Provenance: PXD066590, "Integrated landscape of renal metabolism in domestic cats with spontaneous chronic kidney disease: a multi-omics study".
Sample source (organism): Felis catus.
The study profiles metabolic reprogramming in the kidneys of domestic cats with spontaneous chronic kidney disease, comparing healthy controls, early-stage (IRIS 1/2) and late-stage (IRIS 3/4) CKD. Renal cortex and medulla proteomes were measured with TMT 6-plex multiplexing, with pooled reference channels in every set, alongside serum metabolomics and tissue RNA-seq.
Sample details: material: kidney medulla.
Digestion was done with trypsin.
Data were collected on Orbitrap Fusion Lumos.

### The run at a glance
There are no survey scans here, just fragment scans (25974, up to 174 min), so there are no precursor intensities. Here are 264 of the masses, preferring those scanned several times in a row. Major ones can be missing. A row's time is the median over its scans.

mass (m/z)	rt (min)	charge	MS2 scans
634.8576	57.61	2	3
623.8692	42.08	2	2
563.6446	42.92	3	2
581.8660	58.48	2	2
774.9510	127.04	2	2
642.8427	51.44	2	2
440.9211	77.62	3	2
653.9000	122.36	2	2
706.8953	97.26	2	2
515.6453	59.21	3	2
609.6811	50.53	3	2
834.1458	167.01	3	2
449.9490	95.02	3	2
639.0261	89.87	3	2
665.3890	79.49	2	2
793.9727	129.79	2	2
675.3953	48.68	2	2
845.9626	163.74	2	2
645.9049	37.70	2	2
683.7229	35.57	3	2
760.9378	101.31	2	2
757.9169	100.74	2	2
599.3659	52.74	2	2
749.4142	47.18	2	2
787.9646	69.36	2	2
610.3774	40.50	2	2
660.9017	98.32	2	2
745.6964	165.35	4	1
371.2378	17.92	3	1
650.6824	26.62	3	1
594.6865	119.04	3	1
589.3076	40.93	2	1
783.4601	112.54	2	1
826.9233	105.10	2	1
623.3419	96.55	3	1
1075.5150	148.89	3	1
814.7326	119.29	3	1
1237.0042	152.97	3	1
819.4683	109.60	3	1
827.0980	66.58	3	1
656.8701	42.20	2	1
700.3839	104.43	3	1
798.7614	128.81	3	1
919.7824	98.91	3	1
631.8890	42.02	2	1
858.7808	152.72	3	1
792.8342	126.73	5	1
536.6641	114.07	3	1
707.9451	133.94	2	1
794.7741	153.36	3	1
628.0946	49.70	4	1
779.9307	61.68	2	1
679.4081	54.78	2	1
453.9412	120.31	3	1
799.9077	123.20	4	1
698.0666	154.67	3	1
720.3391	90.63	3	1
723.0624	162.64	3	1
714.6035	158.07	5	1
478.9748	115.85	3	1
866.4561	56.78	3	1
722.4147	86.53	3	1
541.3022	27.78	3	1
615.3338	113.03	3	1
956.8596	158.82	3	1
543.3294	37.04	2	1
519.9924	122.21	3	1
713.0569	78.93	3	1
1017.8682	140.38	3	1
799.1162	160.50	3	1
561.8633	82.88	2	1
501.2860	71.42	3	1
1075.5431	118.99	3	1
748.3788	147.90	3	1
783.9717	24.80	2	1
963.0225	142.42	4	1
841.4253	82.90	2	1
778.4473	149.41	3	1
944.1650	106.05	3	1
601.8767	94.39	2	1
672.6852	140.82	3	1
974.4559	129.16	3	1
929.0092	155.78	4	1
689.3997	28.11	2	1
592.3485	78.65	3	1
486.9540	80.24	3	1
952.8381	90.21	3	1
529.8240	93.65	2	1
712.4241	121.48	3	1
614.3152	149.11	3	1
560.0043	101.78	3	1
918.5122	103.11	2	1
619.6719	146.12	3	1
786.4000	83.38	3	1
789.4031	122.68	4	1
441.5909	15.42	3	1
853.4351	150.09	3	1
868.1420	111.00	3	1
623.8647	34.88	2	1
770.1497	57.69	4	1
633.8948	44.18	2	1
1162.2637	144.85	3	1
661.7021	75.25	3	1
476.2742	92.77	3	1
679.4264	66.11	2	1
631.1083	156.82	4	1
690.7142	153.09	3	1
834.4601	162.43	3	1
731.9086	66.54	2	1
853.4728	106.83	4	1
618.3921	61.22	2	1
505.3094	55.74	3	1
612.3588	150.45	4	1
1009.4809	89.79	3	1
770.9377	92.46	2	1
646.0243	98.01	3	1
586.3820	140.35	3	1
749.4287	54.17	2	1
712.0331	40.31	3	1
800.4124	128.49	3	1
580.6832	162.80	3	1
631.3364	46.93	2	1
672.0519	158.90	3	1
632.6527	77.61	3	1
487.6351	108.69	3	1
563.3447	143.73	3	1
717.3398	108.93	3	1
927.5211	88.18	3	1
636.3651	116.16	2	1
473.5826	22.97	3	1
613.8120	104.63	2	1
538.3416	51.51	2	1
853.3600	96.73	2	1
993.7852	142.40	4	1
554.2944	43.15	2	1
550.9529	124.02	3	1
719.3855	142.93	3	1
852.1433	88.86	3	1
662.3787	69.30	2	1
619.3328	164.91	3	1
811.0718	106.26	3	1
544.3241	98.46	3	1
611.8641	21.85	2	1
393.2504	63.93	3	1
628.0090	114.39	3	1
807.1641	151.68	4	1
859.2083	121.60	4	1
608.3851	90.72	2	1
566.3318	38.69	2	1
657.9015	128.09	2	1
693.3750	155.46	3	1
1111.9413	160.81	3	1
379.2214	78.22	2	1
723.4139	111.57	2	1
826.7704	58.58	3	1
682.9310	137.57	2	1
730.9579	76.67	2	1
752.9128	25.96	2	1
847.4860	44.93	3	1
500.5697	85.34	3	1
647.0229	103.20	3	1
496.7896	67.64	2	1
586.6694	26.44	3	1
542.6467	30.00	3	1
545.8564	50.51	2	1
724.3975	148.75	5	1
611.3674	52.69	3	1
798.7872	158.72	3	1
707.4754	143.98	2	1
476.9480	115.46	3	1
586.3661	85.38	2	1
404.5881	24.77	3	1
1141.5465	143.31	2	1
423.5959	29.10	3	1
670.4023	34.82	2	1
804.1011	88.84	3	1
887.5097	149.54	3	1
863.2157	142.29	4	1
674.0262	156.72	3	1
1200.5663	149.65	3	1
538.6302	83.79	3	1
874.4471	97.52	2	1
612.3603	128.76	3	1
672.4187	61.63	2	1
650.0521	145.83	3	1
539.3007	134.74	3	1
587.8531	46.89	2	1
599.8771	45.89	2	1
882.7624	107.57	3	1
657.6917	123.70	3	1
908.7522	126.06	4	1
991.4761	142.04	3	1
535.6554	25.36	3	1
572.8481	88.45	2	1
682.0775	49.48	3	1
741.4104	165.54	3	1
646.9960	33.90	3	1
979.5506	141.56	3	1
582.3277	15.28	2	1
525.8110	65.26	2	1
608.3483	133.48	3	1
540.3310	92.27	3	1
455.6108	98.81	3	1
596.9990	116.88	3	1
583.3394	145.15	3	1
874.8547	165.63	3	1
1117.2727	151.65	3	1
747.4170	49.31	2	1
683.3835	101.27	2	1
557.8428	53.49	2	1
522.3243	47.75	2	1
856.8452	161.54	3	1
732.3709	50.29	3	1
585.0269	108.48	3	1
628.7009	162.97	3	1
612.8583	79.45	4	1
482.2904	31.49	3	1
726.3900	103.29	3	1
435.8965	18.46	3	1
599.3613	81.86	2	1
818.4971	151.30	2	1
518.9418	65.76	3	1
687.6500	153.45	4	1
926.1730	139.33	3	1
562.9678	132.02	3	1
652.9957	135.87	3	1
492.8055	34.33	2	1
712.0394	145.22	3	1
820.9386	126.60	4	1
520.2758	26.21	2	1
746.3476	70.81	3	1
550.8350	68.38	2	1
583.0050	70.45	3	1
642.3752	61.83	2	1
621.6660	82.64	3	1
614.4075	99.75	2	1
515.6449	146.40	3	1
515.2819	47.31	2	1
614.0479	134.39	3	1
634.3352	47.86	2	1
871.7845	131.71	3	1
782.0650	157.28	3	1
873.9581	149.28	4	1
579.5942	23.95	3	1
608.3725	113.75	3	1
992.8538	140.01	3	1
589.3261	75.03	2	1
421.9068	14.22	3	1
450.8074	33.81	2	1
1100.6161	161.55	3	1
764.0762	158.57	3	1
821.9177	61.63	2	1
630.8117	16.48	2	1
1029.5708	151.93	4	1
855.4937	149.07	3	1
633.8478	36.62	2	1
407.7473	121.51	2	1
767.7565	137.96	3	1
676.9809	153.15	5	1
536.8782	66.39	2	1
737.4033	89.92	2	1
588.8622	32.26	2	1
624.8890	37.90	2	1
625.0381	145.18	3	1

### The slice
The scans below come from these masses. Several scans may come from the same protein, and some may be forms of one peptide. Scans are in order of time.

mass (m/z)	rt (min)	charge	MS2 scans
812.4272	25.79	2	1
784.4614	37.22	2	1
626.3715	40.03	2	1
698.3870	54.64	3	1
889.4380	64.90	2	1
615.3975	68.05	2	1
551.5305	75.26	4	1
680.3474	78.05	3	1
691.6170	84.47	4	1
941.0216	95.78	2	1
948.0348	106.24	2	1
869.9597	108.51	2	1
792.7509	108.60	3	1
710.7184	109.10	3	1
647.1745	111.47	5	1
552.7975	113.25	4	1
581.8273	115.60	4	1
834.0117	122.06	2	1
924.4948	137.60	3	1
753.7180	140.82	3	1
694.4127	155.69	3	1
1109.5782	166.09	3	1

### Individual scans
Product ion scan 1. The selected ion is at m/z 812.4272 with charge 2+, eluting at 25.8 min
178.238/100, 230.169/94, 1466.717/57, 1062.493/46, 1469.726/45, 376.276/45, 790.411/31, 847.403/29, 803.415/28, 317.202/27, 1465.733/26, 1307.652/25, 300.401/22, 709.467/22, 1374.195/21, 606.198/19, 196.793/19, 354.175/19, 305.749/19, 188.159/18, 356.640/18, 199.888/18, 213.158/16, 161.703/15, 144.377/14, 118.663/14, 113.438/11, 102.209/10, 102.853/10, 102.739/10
Candidates, best first:
1) [TMT6plex]-SGGTGGSNTNWK[TMT6plex] - strong, 90%
Protein: Replication protein A subunit (RPA1, A0ABI8AJ31)
Fragment matches:
230.17: cleaved tag
1062.49: b10
376.28: y1
847.40: b8
803.42: p-H2O²⁺
317.20: b1
1307.65: y11

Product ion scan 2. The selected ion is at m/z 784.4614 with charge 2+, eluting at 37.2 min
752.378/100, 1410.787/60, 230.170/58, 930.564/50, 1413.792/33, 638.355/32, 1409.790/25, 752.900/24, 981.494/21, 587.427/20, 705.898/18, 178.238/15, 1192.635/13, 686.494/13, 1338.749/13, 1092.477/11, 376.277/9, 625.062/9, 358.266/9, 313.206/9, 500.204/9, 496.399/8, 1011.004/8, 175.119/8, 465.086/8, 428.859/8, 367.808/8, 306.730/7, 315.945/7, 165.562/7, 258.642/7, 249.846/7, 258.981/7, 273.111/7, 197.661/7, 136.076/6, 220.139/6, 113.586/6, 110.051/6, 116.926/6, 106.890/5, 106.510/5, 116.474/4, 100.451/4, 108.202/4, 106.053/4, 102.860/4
Candidates, best first:
1) [TMT6plex]-K[TMT6plex]EVDMMK[TMT6plex] - weak, 45%
Protein: Dimethylargininase (DDAH1, A0ABI7YPM5), if the peptide is right
Fragment matches:
230.17: cleaved tag
930.56: b4
638.36: y3
981.49: y6
587.43: b1
1192.64: b6
376.28: y1
358.27: y1-H2O

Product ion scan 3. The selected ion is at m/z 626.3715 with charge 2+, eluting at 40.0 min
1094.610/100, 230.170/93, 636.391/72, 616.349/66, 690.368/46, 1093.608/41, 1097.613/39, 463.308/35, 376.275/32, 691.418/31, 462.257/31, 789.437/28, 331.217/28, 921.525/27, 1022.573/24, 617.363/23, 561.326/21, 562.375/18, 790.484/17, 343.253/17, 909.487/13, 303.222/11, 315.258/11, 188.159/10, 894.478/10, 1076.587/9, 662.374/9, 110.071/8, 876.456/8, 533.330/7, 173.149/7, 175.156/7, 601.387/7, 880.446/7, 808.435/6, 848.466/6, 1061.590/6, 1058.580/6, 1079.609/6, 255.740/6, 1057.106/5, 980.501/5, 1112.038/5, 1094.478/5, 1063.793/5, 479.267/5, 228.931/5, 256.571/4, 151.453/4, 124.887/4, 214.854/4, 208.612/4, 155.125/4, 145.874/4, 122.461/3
Candidates, best first:
1) [TMT6plex]-TMVEVSK[TMT6plex] - very strong, 99%
Protein: Tetratricopeptide repeat protein 38 (TTC38, A0ABI8A2Z4)
Fragment matches:
230.17: cleaved tag
690.37: b4
463.31: y2
376.28: y1
691.42: y4
462.26: b2
789.44: b5
331.22: b1
921.53: y6
617.36: p-H2O²⁺
561.33: b3
562.38: y3
790.48: y5
303.22: a1
662.37: a4
533.33: a3

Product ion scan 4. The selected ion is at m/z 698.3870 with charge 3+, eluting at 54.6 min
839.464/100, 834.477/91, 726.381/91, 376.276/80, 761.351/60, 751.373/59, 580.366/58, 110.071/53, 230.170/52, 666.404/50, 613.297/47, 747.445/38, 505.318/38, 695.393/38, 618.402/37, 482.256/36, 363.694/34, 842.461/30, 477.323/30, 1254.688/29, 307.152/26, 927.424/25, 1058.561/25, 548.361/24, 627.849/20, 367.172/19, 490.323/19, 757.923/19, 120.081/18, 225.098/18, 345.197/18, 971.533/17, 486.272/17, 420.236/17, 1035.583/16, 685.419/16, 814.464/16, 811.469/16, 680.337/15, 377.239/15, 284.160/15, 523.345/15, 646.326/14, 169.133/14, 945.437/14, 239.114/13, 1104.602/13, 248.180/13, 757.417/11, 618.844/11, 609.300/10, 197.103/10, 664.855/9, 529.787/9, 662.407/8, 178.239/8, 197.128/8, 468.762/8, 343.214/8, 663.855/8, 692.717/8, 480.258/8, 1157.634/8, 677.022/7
Candidates, best first:
1) [TMT6plex]-DHMLIPVSHSELEK[TMT6plex] - very strong, 99%
Protein: Dimethylargininase (DDAH1, A0ABI7YPM5)
Fragment matches:
839.46: b5
834.48: y5
726.38: b4
376.28: y1
110.07: imm. H
230.17: cleaved tag
613.30: b3
747.45: y4
505.32: y2
618.40: y3
482.26: b2
363.69: b4²⁺
1254.69: y9
307.15: b3²⁺
1058.56: y7
627.85: y9²⁺
225.10: int. SH
345.20: b1
971.53: y6
486.27: y6²⁺
420.24: b5²⁺
1035.58: b7
811.47: a5
284.16: int. PVS
169.13: int. PV-CO
1104.60: b8-H2O
618.84: y9-H2O²⁺
197.10: int. SH-CO
664.86: b10-H2O²⁺
529.79: y7²⁺
197.13: int. PV
468.76: b6²⁺
692.72: p-NH3³⁺
1157.63: y8

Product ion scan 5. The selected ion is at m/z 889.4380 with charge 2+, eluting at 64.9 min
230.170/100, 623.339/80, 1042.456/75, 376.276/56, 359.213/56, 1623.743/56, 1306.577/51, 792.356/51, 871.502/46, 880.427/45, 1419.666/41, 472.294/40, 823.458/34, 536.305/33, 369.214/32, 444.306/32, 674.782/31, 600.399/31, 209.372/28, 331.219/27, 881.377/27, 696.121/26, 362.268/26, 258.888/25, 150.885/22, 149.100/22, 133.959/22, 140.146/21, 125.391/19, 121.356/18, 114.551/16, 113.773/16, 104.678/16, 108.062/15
Candidates, best first:
1) [TMT6plex]-EIC[Carbamidomethyl]C[Carbamidomethyl]YSISC[Carbamidomethyl]K[TMT6plex] - very strong, 99%
Protein: ADP-ribosylation factor-like protein 8B (ARL8B, A0ABI7W4C8)
Fragment matches:
230.17: cleaved tag
623.34: y3
1042.46: b6
376.28: y1
359.21: b1
1306.58: y8
792.36: b4
880.43: p-H2O²⁺
1419.67: y9
472.29: b2
823.46: y5
536.31: y2
444.31: a2
331.22: a1

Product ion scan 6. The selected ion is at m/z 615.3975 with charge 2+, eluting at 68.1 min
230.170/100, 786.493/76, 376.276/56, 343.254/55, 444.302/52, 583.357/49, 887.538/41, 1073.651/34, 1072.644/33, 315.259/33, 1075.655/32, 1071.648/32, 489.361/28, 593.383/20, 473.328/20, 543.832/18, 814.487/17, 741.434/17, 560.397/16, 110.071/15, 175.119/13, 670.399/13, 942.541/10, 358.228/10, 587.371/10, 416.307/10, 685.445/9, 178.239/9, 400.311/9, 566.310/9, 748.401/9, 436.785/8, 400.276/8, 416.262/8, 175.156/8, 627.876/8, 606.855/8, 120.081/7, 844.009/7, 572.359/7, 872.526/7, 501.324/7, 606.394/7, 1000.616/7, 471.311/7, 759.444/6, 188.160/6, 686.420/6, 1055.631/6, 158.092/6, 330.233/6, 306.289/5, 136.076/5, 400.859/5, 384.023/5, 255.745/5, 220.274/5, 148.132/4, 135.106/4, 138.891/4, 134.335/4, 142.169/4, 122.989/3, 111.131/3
Candidates, best first:
1) [TMT6plex]-LTPEALK[TMT6plex] - strong, 90%
Protein: Arpin (LOC102901344, A0ABI7YP83)
Fragment matches:
230.17: cleaved tag
786.49: y5
376.28: y1
343.25: b1
444.30: b2
887.54: y6
315.26: a1
489.36: y2
741.43: b5
560.40: y3
670.40: b4
416.31: a2
606.39: p-H2O²⁺

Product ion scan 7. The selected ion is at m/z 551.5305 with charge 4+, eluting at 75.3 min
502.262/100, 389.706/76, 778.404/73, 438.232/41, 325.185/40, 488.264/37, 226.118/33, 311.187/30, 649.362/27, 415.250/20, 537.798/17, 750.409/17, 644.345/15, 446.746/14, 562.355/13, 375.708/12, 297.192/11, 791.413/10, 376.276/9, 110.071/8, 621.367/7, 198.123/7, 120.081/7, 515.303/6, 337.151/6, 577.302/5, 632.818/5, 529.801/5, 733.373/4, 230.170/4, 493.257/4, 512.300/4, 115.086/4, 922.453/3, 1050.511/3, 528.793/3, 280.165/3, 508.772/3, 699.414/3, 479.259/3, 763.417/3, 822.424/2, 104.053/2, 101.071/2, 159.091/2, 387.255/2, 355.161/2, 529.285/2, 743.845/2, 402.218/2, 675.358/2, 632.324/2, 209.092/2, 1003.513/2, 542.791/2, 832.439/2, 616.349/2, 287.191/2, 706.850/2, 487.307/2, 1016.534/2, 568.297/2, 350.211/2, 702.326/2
Candidates, best first:
1) [TMT6plex]-DGLEFMQHSETHWK[TMT6plex] - very strong, 99%
Protein: Tetratricopeptide repeat protein 38 (TTC38, A0ABI8A2Z4)
Fragment matches:
644.35: b4
562.36: y2
791.41: b5
376.28: y1
110.07: imm. H
120.08: imm. F
515.30: b3
577.30: y7²⁺
632.82: y8-NH3²⁺
230.17: cleaved tag
922.45: b6
1050.51: b7
508.77: y6²⁺
699.41: y3
763.42: a5
104.05: imm. M
101.07: imm. Q
159.09: imm. W
743.85: b11-H2O²⁺
402.22: b2
632.32: y8-H2O²⁺
616.35: a4
706.85: y9²⁺
487.31: a3
1016.53: y6
568.30: y7-H2O²⁺
350.21: y3²⁺
702.33: b10²⁺

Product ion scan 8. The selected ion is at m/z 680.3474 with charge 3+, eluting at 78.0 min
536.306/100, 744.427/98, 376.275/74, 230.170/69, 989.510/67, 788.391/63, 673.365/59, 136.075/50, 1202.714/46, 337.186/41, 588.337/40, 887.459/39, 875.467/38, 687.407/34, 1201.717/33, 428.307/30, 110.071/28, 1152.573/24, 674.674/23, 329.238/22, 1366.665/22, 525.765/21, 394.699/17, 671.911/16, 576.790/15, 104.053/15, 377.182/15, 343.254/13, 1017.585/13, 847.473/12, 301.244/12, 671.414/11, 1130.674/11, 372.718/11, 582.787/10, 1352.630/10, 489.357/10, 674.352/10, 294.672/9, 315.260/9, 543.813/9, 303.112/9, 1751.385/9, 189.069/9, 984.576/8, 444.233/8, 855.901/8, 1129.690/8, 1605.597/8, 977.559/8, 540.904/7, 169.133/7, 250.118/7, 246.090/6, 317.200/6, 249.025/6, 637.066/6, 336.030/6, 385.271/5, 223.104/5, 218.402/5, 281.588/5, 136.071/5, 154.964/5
Candidates, best first:
1) [TMT6plex]-VVC[Carbamidomethyl]VGMNYVDHC[Carbamidomethyl]K[TMT6plex] - very strong, 99%
Protein: Fumarylacetoacetase-like C-terminal domain-containing protein (FAHD2A, A0ABI7Y0I2)
Fragment matches:
536.31: y2
744.43: b5
376.28: y1
230.17: cleaved tag
989.51: b7
788.39: y4
673.37: y3
136.08: imm. Y
337.19: y3²⁺
588.34: b3
887.46: y5
875.47: b6
687.41: b4
428.31: b2
110.07: imm. H
1152.57: b8
674.67: p-NH3³⁺
329.24: b1
1366.67: b10
525.77: y6²⁺
394.70: y4²⁺
104.05: imm. M
377.18: int. NYV
847.47: a6
301.24: a1
582.79: y7²⁺
1352.63: y9
303.11: int. GMN
189.07: int. GM
444.23: y5²⁺
855.90: y12²⁺
246.09: int. MN

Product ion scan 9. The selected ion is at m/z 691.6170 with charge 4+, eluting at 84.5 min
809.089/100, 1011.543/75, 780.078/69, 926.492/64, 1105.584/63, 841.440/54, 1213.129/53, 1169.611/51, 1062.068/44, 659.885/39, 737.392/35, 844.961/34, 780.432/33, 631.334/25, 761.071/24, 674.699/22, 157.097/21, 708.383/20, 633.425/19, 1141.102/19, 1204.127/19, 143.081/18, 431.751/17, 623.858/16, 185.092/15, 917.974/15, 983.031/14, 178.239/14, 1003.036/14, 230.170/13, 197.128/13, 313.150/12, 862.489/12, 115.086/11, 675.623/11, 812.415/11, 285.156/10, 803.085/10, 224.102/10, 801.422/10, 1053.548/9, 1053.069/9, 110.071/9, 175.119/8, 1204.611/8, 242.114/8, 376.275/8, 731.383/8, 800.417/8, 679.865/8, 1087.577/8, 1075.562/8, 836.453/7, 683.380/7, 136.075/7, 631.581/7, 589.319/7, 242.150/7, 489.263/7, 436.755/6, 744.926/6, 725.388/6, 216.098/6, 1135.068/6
Candidates, best first:
1) AAVPSGASTGIYEALELRDNDK[TMT6plex]TR - very strong, 99%
Protein: phosphopyruvate hydratase (ENO1, A0ABI8AHC4)
Fragment matches:
809.09: y20³⁺
1011.54: y15²⁺
780.08: y19³⁺
926.49: y13²⁺
1105.58: y17²⁺
841.44: y21³⁺
1213.13: y20²⁺
1169.61: y19²⁺
1062.07: y16²⁺
737.39: y17³⁺
844.96: y12²⁺
780.43: y11²⁺
631.33: y21⁴⁺
761.07: y18³⁺
674.70: y15³⁺
157.10: int. PS-CO
708.38: y16³⁺
633.43: y3
1141.10: y18²⁺
1204.13: y20-H2O²⁺
143.08: b2
431.75: y5²⁺
623.86: y8²⁺
185.09: int. PS
917.97: y13-NH3²⁺
983.03: y14²⁺
1003.04: y15-NH3²⁺
230.17: cleaved tag
197.13: int. VP
313.15: int. PSGA
862.49: y5
115.09: a2
224.10: int. PSG-H2O
1053.55: y16-NH3²⁺
1053.07: y16-H2O²⁺
175.12: y1
1204.61: y20-NH3²⁺
242.11: int. PSG
679.87: y9-NH3²⁺
836.45: y12-NH3²⁺
136.08: imm. Y
631.58: y21⁴⁺ isotope
242.15: b3
489.26: y6²⁺
744.93: y10²⁺
216.10: int. SGA

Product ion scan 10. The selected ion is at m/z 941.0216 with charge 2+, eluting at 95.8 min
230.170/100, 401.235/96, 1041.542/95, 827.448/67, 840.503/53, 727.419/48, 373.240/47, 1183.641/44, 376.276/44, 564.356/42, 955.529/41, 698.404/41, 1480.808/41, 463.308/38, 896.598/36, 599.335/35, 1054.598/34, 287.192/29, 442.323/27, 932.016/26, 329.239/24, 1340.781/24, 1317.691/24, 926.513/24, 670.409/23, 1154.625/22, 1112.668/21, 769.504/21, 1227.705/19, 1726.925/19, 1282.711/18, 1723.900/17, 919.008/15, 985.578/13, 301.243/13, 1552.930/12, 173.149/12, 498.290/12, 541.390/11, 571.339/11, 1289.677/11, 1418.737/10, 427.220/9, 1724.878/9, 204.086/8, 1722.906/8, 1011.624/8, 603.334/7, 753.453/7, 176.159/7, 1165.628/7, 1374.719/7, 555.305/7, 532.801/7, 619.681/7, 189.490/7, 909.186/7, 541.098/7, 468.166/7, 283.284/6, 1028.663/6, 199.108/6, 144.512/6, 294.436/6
Candidates, best first:
1) [TMT6plex]-GNPTVEVDLYTSK[TMT6plex] - very strong, 99%
Protein: phosphopyruvate hydratase (ENO1, A0ABI8AHC4)
Fragment matches:
230.17: cleaved tag
401.24: b2
1041.54: b8
827.45: b6
840.50: y5
727.42: y4
373.24: a2
1183.64: y8
376.28: y1
564.36: y3
955.53: y6
698.40: b5
1480.81: y11
463.31: y2
599.34: b4
1054.60: y7
287.19: b1
932.02: p-H2O²⁺
1317.69: b10
926.51: b7
670.41: a5
1154.63: b9
1282.71: y9
498.29: b3
571.34: a4
1418.74: b11
427.22: int. PTVE
1165.63: y8-H2O
199.11: int. PT

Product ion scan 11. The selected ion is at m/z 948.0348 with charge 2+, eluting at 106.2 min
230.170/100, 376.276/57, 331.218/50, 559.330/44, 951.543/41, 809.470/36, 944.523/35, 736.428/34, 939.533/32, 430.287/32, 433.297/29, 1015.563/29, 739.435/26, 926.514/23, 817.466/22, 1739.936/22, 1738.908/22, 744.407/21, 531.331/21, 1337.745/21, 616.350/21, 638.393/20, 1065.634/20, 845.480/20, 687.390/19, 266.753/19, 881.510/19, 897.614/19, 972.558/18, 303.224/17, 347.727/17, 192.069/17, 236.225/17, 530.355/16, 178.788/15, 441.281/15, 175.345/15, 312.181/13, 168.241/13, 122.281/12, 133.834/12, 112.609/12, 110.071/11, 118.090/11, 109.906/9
Candidates, best first:
1) [TMT6plex]-TVEGAGSIAAATGFGK[TMT6plex] - very strong, 99%
Protein: Alpha-synuclein (SNCA, A0ABI7Y1E3)
Fragment matches:
230.17: cleaved tag
376.28: y1
331.22: b1
559.33: b3
951.54: y8
809.47: y6
944.52: b8
430.29: b2
433.30: y2
1015.56: b9
926.51: b8-H2O
744.41: b6
531.33: a3
616.35: b4
687.39: b5
303.22: a1

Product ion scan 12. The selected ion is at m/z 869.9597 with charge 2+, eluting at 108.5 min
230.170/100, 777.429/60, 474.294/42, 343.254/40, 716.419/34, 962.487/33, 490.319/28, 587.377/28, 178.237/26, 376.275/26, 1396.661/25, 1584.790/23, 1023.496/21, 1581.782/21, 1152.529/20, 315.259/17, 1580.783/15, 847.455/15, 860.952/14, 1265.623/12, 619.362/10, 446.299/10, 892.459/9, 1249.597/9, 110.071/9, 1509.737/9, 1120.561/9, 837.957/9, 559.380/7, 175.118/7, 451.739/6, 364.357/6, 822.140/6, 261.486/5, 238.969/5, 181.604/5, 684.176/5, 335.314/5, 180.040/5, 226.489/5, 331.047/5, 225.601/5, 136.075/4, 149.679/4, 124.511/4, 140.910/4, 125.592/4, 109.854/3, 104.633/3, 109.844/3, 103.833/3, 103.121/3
Candidates, best first:
1) [TMT6plex]-LMIEMDGTENK[TMT6plex] - very strong, 99%
Protein: phosphopyruvate hydratase (ENO1, A0ABI8AHC4)
Fragment matches:
230.17: cleaved tag
777.43: y5
474.29: b2
343.25: b1
716.42: b4
962.49: b6
490.32: y2
587.38: b3
376.28: y1
1396.66: y10
1023.50: y7
1152.53: y8
315.26: a1
847.46: b5
860.95: p-H2O²⁺
1265.62: y9
619.36: y3
446.30: a2
892.46: y6
1249.60: b9
1120.56: b8
559.38: a3

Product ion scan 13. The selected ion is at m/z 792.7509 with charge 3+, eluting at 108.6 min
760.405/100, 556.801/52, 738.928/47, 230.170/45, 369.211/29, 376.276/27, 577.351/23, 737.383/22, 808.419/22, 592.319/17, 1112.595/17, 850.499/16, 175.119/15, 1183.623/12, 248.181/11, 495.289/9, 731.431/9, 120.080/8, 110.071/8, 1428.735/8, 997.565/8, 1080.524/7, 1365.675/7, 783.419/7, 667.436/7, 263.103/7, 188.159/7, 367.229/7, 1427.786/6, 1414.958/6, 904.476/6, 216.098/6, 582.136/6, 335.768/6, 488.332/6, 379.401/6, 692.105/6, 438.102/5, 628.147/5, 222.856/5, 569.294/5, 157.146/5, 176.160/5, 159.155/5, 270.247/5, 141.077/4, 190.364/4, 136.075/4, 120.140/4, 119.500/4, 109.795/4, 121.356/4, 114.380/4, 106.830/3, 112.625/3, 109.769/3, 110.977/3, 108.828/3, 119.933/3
Candidates, best first:
1) [TMT6plex]-HQLEIFDALGSQAC[Carbamidomethyl]SNK[TMT6plex] - very strong, 99%
Protein: Microtubule actin crosslinking factor 1 (MACF1, A0ABI8AFZ0)
Fragment matches:
556.80: b7²⁺
230.17: cleaved tag
369.21: b4²⁺
376.28: y1
577.35: y3
737.38: y4
808.42: y5
592.32: b8²⁺
1112.60: b7
850.50: b5
1183.62: b8
495.29: b2
120.08: imm. F
110.07: imm. H
997.57: b6
1080.52: y8
263.10: int. FD
367.23: b1
216.10: int. SQ

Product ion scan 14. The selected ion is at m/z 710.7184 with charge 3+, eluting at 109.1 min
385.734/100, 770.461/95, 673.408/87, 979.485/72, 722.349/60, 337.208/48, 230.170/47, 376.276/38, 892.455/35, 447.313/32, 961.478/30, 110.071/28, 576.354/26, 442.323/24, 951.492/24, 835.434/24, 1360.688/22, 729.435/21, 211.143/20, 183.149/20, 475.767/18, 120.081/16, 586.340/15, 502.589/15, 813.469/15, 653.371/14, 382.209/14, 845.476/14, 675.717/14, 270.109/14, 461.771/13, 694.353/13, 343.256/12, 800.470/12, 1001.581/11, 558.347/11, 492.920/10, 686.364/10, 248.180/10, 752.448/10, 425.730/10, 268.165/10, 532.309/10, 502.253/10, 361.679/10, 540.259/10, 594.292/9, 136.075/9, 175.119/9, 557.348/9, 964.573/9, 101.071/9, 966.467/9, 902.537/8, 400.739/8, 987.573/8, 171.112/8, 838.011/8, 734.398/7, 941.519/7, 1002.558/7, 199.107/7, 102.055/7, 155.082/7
Candidates, best first:
1) [TMT6plex]-FC[Carbamidomethyl]GQLGSPLGNPPEAK[TMT6plex] - very strong, 99%
Protein: complement subcomponent C1r (C1R, A0ABI7YST5)
Fragment matches:
385.73: y5²⁺
770.46: y5
673.41: y4
979.49: b7
722.35: b4
337.21: y4²⁺
230.17: cleaved tag
376.28: y1
892.46: b6
447.31: y2
961.48: b7-H2O
576.35: y3
951.49: a7
835.43: b5
1360.69: b11
211.14: int. PL
183.15: int. PL-CO
120.08: imm. F
382.21: int. PLGN
694.35: a4
558.35: y3-H2O
752.45: y5-H2O
268.17: int. PLG
594.29: b3
101.07: imm. Q
171.11: int. LG
941.52: y7
102.06: imm. E

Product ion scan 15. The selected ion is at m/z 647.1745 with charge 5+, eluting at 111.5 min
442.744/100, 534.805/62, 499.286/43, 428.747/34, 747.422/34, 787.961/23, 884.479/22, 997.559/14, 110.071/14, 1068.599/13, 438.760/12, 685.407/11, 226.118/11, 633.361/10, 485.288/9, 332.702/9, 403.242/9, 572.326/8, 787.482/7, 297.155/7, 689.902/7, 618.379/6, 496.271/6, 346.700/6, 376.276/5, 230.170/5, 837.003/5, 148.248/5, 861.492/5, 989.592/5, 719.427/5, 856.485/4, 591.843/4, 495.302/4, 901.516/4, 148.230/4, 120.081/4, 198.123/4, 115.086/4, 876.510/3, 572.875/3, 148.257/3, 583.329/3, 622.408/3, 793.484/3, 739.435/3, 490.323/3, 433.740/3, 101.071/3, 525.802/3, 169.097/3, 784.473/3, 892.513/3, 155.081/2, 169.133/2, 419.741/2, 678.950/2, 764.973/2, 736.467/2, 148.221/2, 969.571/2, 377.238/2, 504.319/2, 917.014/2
Candidates, best first:
1) [TMT6plex]-EHPVLALPGAPAQFPVLEEHRPLQK[TMT6plex] - very strong, 99%
Protein: GDP-fucose protein O-fucosyltransferase 1 (POFUT1, A0ABI7ZKI8)
Fragment matches:
747.42: b13-NH3²⁺
787.96: y11²⁺
110.07: imm. H
438.76: b6²⁺
226.12: int. PGA
633.36: y8²⁺
403.24: b5²⁺
297.16: int. PAQ
689.90: y9²⁺
496.27: b2
346.70: b4²⁺
376.28: y1
230.17: cleaved tag
861.49: y12²⁺
989.59: b7
495.30: b7²⁺
120.08: imm. F
876.51: b6
739.44: y10²⁺
101.07: imm. Q
504.32: y6²⁺
917.01: y13-NH3²⁺

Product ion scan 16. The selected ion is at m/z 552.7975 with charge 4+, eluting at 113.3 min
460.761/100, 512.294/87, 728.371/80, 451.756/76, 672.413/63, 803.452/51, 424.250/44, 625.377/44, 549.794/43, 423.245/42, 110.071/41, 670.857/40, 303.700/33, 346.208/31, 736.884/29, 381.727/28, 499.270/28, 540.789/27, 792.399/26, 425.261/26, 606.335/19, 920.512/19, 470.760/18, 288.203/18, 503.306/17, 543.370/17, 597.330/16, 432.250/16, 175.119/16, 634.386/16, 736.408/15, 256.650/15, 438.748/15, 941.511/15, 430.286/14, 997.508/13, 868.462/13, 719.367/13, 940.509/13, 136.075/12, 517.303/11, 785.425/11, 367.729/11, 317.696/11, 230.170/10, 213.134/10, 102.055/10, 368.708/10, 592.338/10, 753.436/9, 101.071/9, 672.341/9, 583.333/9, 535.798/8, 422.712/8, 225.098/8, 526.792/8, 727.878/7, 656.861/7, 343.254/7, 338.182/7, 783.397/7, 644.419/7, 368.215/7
Candidates, best first:
1) [TMT6plex]-ISIEMHGTLEDQLSHLR - very strong, 99%
Protein: Actinin alpha 1 (ACTN1, A0ABI8ADT8)
Fragment matches:
512.29: y4
728.37: b11²⁺
672.41: b4
803.45: b5
625.38: y5
549.79: b8²⁺
110.07: imm. H
670.86: b10²⁺
499.27: b7²⁺
540.79: b8-H2O²⁺
792.40: b12²⁺
425.26: y3
606.34: b9²⁺
470.76: b6²⁺
288.20: y2
543.37: b3
597.33: b9-H2O²⁺
175.12: y1
736.41: y6-NH3
256.65: y4²⁺
941.51: b6 isotope
430.29: b2
997.51: y8
868.46: y7
719.37: b11-H2O²⁺
940.51: b6
230.17: cleaved tag
213.13: y3²⁺
102.06: imm. E
368.71: y6-NH3²⁺
753.44: y6
101.07: imm. Q
225.10: int. SH
343.25: b1
338.18: int. LSH
783.40: b12-H2O²⁺
644.42: a4
368.22: y6-H2O²⁺

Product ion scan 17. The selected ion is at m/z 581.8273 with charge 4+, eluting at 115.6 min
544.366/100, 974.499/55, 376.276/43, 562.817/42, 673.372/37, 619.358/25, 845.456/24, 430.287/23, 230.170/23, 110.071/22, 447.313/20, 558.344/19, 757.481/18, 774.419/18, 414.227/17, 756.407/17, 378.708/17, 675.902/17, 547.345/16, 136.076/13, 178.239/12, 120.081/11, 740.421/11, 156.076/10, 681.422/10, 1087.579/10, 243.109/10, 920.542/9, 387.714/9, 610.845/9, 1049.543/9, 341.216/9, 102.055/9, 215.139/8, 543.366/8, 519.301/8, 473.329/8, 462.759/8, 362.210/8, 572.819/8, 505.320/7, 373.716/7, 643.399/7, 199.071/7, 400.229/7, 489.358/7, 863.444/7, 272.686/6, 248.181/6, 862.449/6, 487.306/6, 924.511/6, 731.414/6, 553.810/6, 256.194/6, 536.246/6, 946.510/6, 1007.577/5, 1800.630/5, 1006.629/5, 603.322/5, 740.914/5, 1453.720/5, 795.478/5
Candidates, best first:
1) [TMT6plex]-SLQDTAELLSLENHPAK[TMT6plex] - very strong, 99%
Protein: Microtubule actin crosslinking factor 1 (MACF1, A0ABI8AFZ0)
Fragment matches:
544.37: y3
974.50: b7
376.28: y1
562.82: y8²⁺
673.37: b4
619.36: y9²⁺
845.46: b6
430.29: b2
230.17: cleaved tag
110.07: imm. H
447.31: y2
558.34: b3
774.42: b5
756.41: b5-H2O
675.90: y10²⁺
740.42: y11²⁺
681.42: y4
1087.58: b8
610.85: y9-NH3²⁺
341.22: y4²⁺
102.06: imm. E
519.30: y7²⁺
462.76: y6²⁺
272.69: y3²⁺
924.51: y6
731.41: y11-H2O²⁺
553.81: y8-H2O²⁺
946.51: a7

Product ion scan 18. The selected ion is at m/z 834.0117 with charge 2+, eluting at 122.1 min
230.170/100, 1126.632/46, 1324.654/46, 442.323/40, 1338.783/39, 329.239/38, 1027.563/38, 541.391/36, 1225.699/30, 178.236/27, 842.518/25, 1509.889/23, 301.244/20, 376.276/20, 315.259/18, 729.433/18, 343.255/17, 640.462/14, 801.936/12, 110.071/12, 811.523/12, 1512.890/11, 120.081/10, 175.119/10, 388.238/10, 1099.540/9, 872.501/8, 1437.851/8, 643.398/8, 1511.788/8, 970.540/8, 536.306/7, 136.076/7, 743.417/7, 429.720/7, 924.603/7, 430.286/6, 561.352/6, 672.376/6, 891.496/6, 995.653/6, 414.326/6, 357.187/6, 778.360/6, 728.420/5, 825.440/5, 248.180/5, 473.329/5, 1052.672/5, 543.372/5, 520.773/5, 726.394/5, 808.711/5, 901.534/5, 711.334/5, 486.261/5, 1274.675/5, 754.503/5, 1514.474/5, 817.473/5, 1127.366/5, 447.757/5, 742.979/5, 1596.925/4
Candidates, best first:
1) [TMT6plex]-VLVVGGGIAGLGAAQR - very strong, 99%
Protein: Amine oxidase domain-containing protein (PAOX, A0ABI7X9X9)
Fragment matches:
230.17: cleaved tag
1126.63: y13
442.32: b2
1338.78: y15
329.24: b1
1027.56: y12
541.39: b3
1225.70: y14
301.24: a1
640.46: b4
811.52: b7
175.12: y1
970.54: y11
743.42: y8
924.60: b8
672.38: y7
995.65: b9
414.33: a2
357.19: y3-NH3
1052.67: b10
726.39: y8-NH3
754.50: b6

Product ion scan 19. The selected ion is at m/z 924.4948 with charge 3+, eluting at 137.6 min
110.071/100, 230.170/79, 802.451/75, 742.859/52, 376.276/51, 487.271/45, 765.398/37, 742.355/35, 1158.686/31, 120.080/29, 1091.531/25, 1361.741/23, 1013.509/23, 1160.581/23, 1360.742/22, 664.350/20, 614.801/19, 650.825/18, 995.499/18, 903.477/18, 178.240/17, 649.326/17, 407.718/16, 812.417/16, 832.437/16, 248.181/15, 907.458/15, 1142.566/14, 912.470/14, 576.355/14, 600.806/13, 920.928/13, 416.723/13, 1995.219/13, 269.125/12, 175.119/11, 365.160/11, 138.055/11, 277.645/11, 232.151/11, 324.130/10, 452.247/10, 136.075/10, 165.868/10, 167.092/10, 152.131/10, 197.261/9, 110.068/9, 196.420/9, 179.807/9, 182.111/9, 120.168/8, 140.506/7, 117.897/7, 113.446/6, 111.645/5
Candidates, best first:
1) [TMT6plex]-AADPTFAMGHAISNGLVLIGTGSSVR - strong, 90%
Protein: Tetratricopeptide repeat protein 38 (TTC38, A0ABI8A2Z4)
Fragment matches:
110.07: imm. H
230.17: cleaved tag
487.27: b3
1158.69: y12
120.08: imm. F
1091.53: b9
614.80: b10²⁺
903.48: b7
832.44: b6
175.12: y1

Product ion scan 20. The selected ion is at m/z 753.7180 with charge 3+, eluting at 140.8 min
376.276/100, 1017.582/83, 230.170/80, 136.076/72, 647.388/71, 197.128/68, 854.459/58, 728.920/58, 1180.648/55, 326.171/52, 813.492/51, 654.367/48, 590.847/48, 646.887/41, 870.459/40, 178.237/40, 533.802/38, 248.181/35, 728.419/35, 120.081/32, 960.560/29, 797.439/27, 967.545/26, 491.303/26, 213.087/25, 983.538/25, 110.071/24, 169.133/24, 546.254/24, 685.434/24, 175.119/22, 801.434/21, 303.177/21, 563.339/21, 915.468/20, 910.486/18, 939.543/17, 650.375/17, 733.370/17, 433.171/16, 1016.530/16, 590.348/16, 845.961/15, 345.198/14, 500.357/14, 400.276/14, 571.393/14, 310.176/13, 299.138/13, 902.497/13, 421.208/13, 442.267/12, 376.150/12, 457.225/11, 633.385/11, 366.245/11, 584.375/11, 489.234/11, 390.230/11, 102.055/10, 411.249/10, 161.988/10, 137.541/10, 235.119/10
Candidates, best first:
1) [TMT6plex]-GIYSFGLM[Oxidation]ETNFYDK[TMT6plex] - very strong, 99%
Protein: Tetratricopeptide repeat protein 38 (TTC38, A0ABI8A2Z4)
Fragment matches:
376.28: y1
230.17: cleaved tag
136.08: imm. Y
854.46: b6
654.37: y3
120.08: imm. F
797.44: b5
967.55: b7
491.30: y2
801.43: y4
563.34: b3
650.38: b4
1016.53: y6
400.28: b2
102.06: imm. E

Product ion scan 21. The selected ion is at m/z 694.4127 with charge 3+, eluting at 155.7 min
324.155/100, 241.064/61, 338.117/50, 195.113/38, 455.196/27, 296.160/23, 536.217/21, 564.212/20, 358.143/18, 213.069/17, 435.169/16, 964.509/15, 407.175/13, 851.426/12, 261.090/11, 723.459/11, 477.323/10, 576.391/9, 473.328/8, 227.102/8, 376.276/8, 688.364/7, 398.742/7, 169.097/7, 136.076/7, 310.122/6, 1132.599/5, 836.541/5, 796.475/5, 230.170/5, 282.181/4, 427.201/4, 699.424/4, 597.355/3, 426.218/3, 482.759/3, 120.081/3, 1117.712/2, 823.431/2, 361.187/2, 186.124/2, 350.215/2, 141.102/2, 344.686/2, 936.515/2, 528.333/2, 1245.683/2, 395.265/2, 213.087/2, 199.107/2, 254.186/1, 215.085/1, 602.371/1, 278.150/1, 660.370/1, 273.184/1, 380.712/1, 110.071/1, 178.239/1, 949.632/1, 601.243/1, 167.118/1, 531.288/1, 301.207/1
Candidates, best first:
1) [TMT6plex]-ALNC[Carbamidomethyl]YLPAIIFVTK[TMT6plex] - very strong, 99%
Protein: C-C motif chemokine (CCL16, A0ABI7YZ07)
Fragment matches:
964.51: b6
851.43: b5
723.46: y4
477.32: y2
576.39: y3
376.28: y1
688.36: b4
136.08: imm. Y
1132.60: b8
836.54: y5
230.17: cleaved tag
120.08: imm. F
1117.71: y8
823.43: a5
936.52: a6
528.33: b3
1245.68: b9
660.37: a4
949.63: y6
301.21: b1

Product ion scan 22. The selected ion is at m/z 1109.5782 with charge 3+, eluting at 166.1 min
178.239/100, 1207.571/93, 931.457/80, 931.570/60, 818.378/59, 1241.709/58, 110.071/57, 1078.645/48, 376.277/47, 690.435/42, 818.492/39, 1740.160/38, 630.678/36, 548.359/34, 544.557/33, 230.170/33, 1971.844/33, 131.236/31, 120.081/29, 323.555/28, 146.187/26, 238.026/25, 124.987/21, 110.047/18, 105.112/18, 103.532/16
Candidates, best first:
1) [TMT6plex]-SEEENLFEIITADEVHYFLQAATAK[TMT6plex] - strong, 90%
Protein: Pleckstrin (PLEK, A0ABI7Z0C4)
Fragment matches:
1207.57: b8
931.46: b6
931.57: y7
818.38: b5
1241.71: y9
110.07: imm. H
1078.65: y8
376.28: y1
690.44: y5
818.49: y6
548.36: y3
230.17: cleaved tag
120.08: imm. F

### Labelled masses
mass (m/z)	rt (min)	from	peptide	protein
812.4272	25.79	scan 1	[TMT6plex]-SGGTGGSNTNWK[TMT6plex]	RPA1
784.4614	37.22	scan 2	[TMT6plex]-K[TMT6plex]EVDMMK[TMT6plex] (only a guess)	DDAH1, if the peptide is right
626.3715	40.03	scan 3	[TMT6plex]-TMVEVSK[TMT6plex]	TTC38
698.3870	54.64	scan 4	[TMT6plex]-DHMLIPVSHSELEK[TMT6plex]	DDAH1
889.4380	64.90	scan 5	[TMT6plex]-EIC[Carbamidomethyl]C[Carbamidomethyl]YSISC[Carbamidomethyl]K[TMT6plex]	ARL8B
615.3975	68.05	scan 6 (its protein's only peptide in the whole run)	[TMT6plex]-LTPEALK[TMT6plex]	Arpin (A0ABI7YP83) (rests on one peptide)
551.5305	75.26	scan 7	[TMT6plex]-DGLEFMQHSETHWK[TMT6plex]	TTC38
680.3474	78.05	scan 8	[TMT6plex]-VVC[Carbamidomethyl]VGMNYVDHC[Carbamidomethyl]K[TMT6plex]	FAHD2A
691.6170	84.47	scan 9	AAVPSGASTGIYEALELRDNDK[TMT6plex]TR	ENO1
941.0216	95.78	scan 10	[TMT6plex]-GNPTVEVDLYTSK[TMT6plex]	ENO1
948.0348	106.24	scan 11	[TMT6plex]-TVEGAGSIAAATGFGK[TMT6plex]	SNCA
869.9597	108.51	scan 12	[TMT6plex]-LMIEMDGTENK[TMT6plex]	ENO1
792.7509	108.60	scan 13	[TMT6plex]-HQLEIFDALGSQAC[Carbamidomethyl]SNK[TMT6plex]	MACF1
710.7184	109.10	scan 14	[TMT6plex]-FC[Carbamidomethyl]GQLGSPLGNPPEAK[TMT6plex]	C1R
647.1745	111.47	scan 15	[TMT6plex]-EHPVLALPGAPAQFPVLEEHRPLQK[TMT6plex]	POFUT1
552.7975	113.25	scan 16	[TMT6plex]-ISIEMHGTLEDQLSHLR	ACTN1
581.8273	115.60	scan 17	[TMT6plex]-SLQDTAELLSLENHPAK[TMT6plex]	MACF1
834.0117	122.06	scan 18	[TMT6plex]-VLVVGGGIAGLGAAQR	PAOX
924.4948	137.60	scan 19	[TMT6plex]-AADPTFAMGHAISNGLVLIGTGSSVR	TTC38
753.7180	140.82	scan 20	[TMT6plex]-GIYSFGLM[Oxidation]ETNFYDK[TMT6plex]	TTC38
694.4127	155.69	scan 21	[TMT6plex]-ALNC[Carbamidomethyl]YLPAIIFVTK[TMT6plex]	CCL16
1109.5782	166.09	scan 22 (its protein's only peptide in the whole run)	[TMT6plex]-SEEENLFEIITADEVHYFLQAATAK[TMT6plex]	PLEK (rests on one peptide)

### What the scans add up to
- Scans 3, 7, 19 and 20: 4 peptides of Tetratricopeptide repeat protein 38 (TTC38, A0ABI8A2Z4). These scans cover residues 33-58, 69-75, 158-172 and 206-219 of its 443 residues.
- Scans 9, 10 and 12: 3 peptides of phosphopyruvate hydratase (ENO1, A0ABI8AHC4). These scans cover residues 16-28, 33-56 and 93-103 of its 438 residues.
- Scans 13 and 17: 2 peptides of Microtubule actin crosslinking factor 1 (MACF1, A0ABI8AFZ0). These scans cover residues 728-744 and 5018-5034 of its 7545 residues.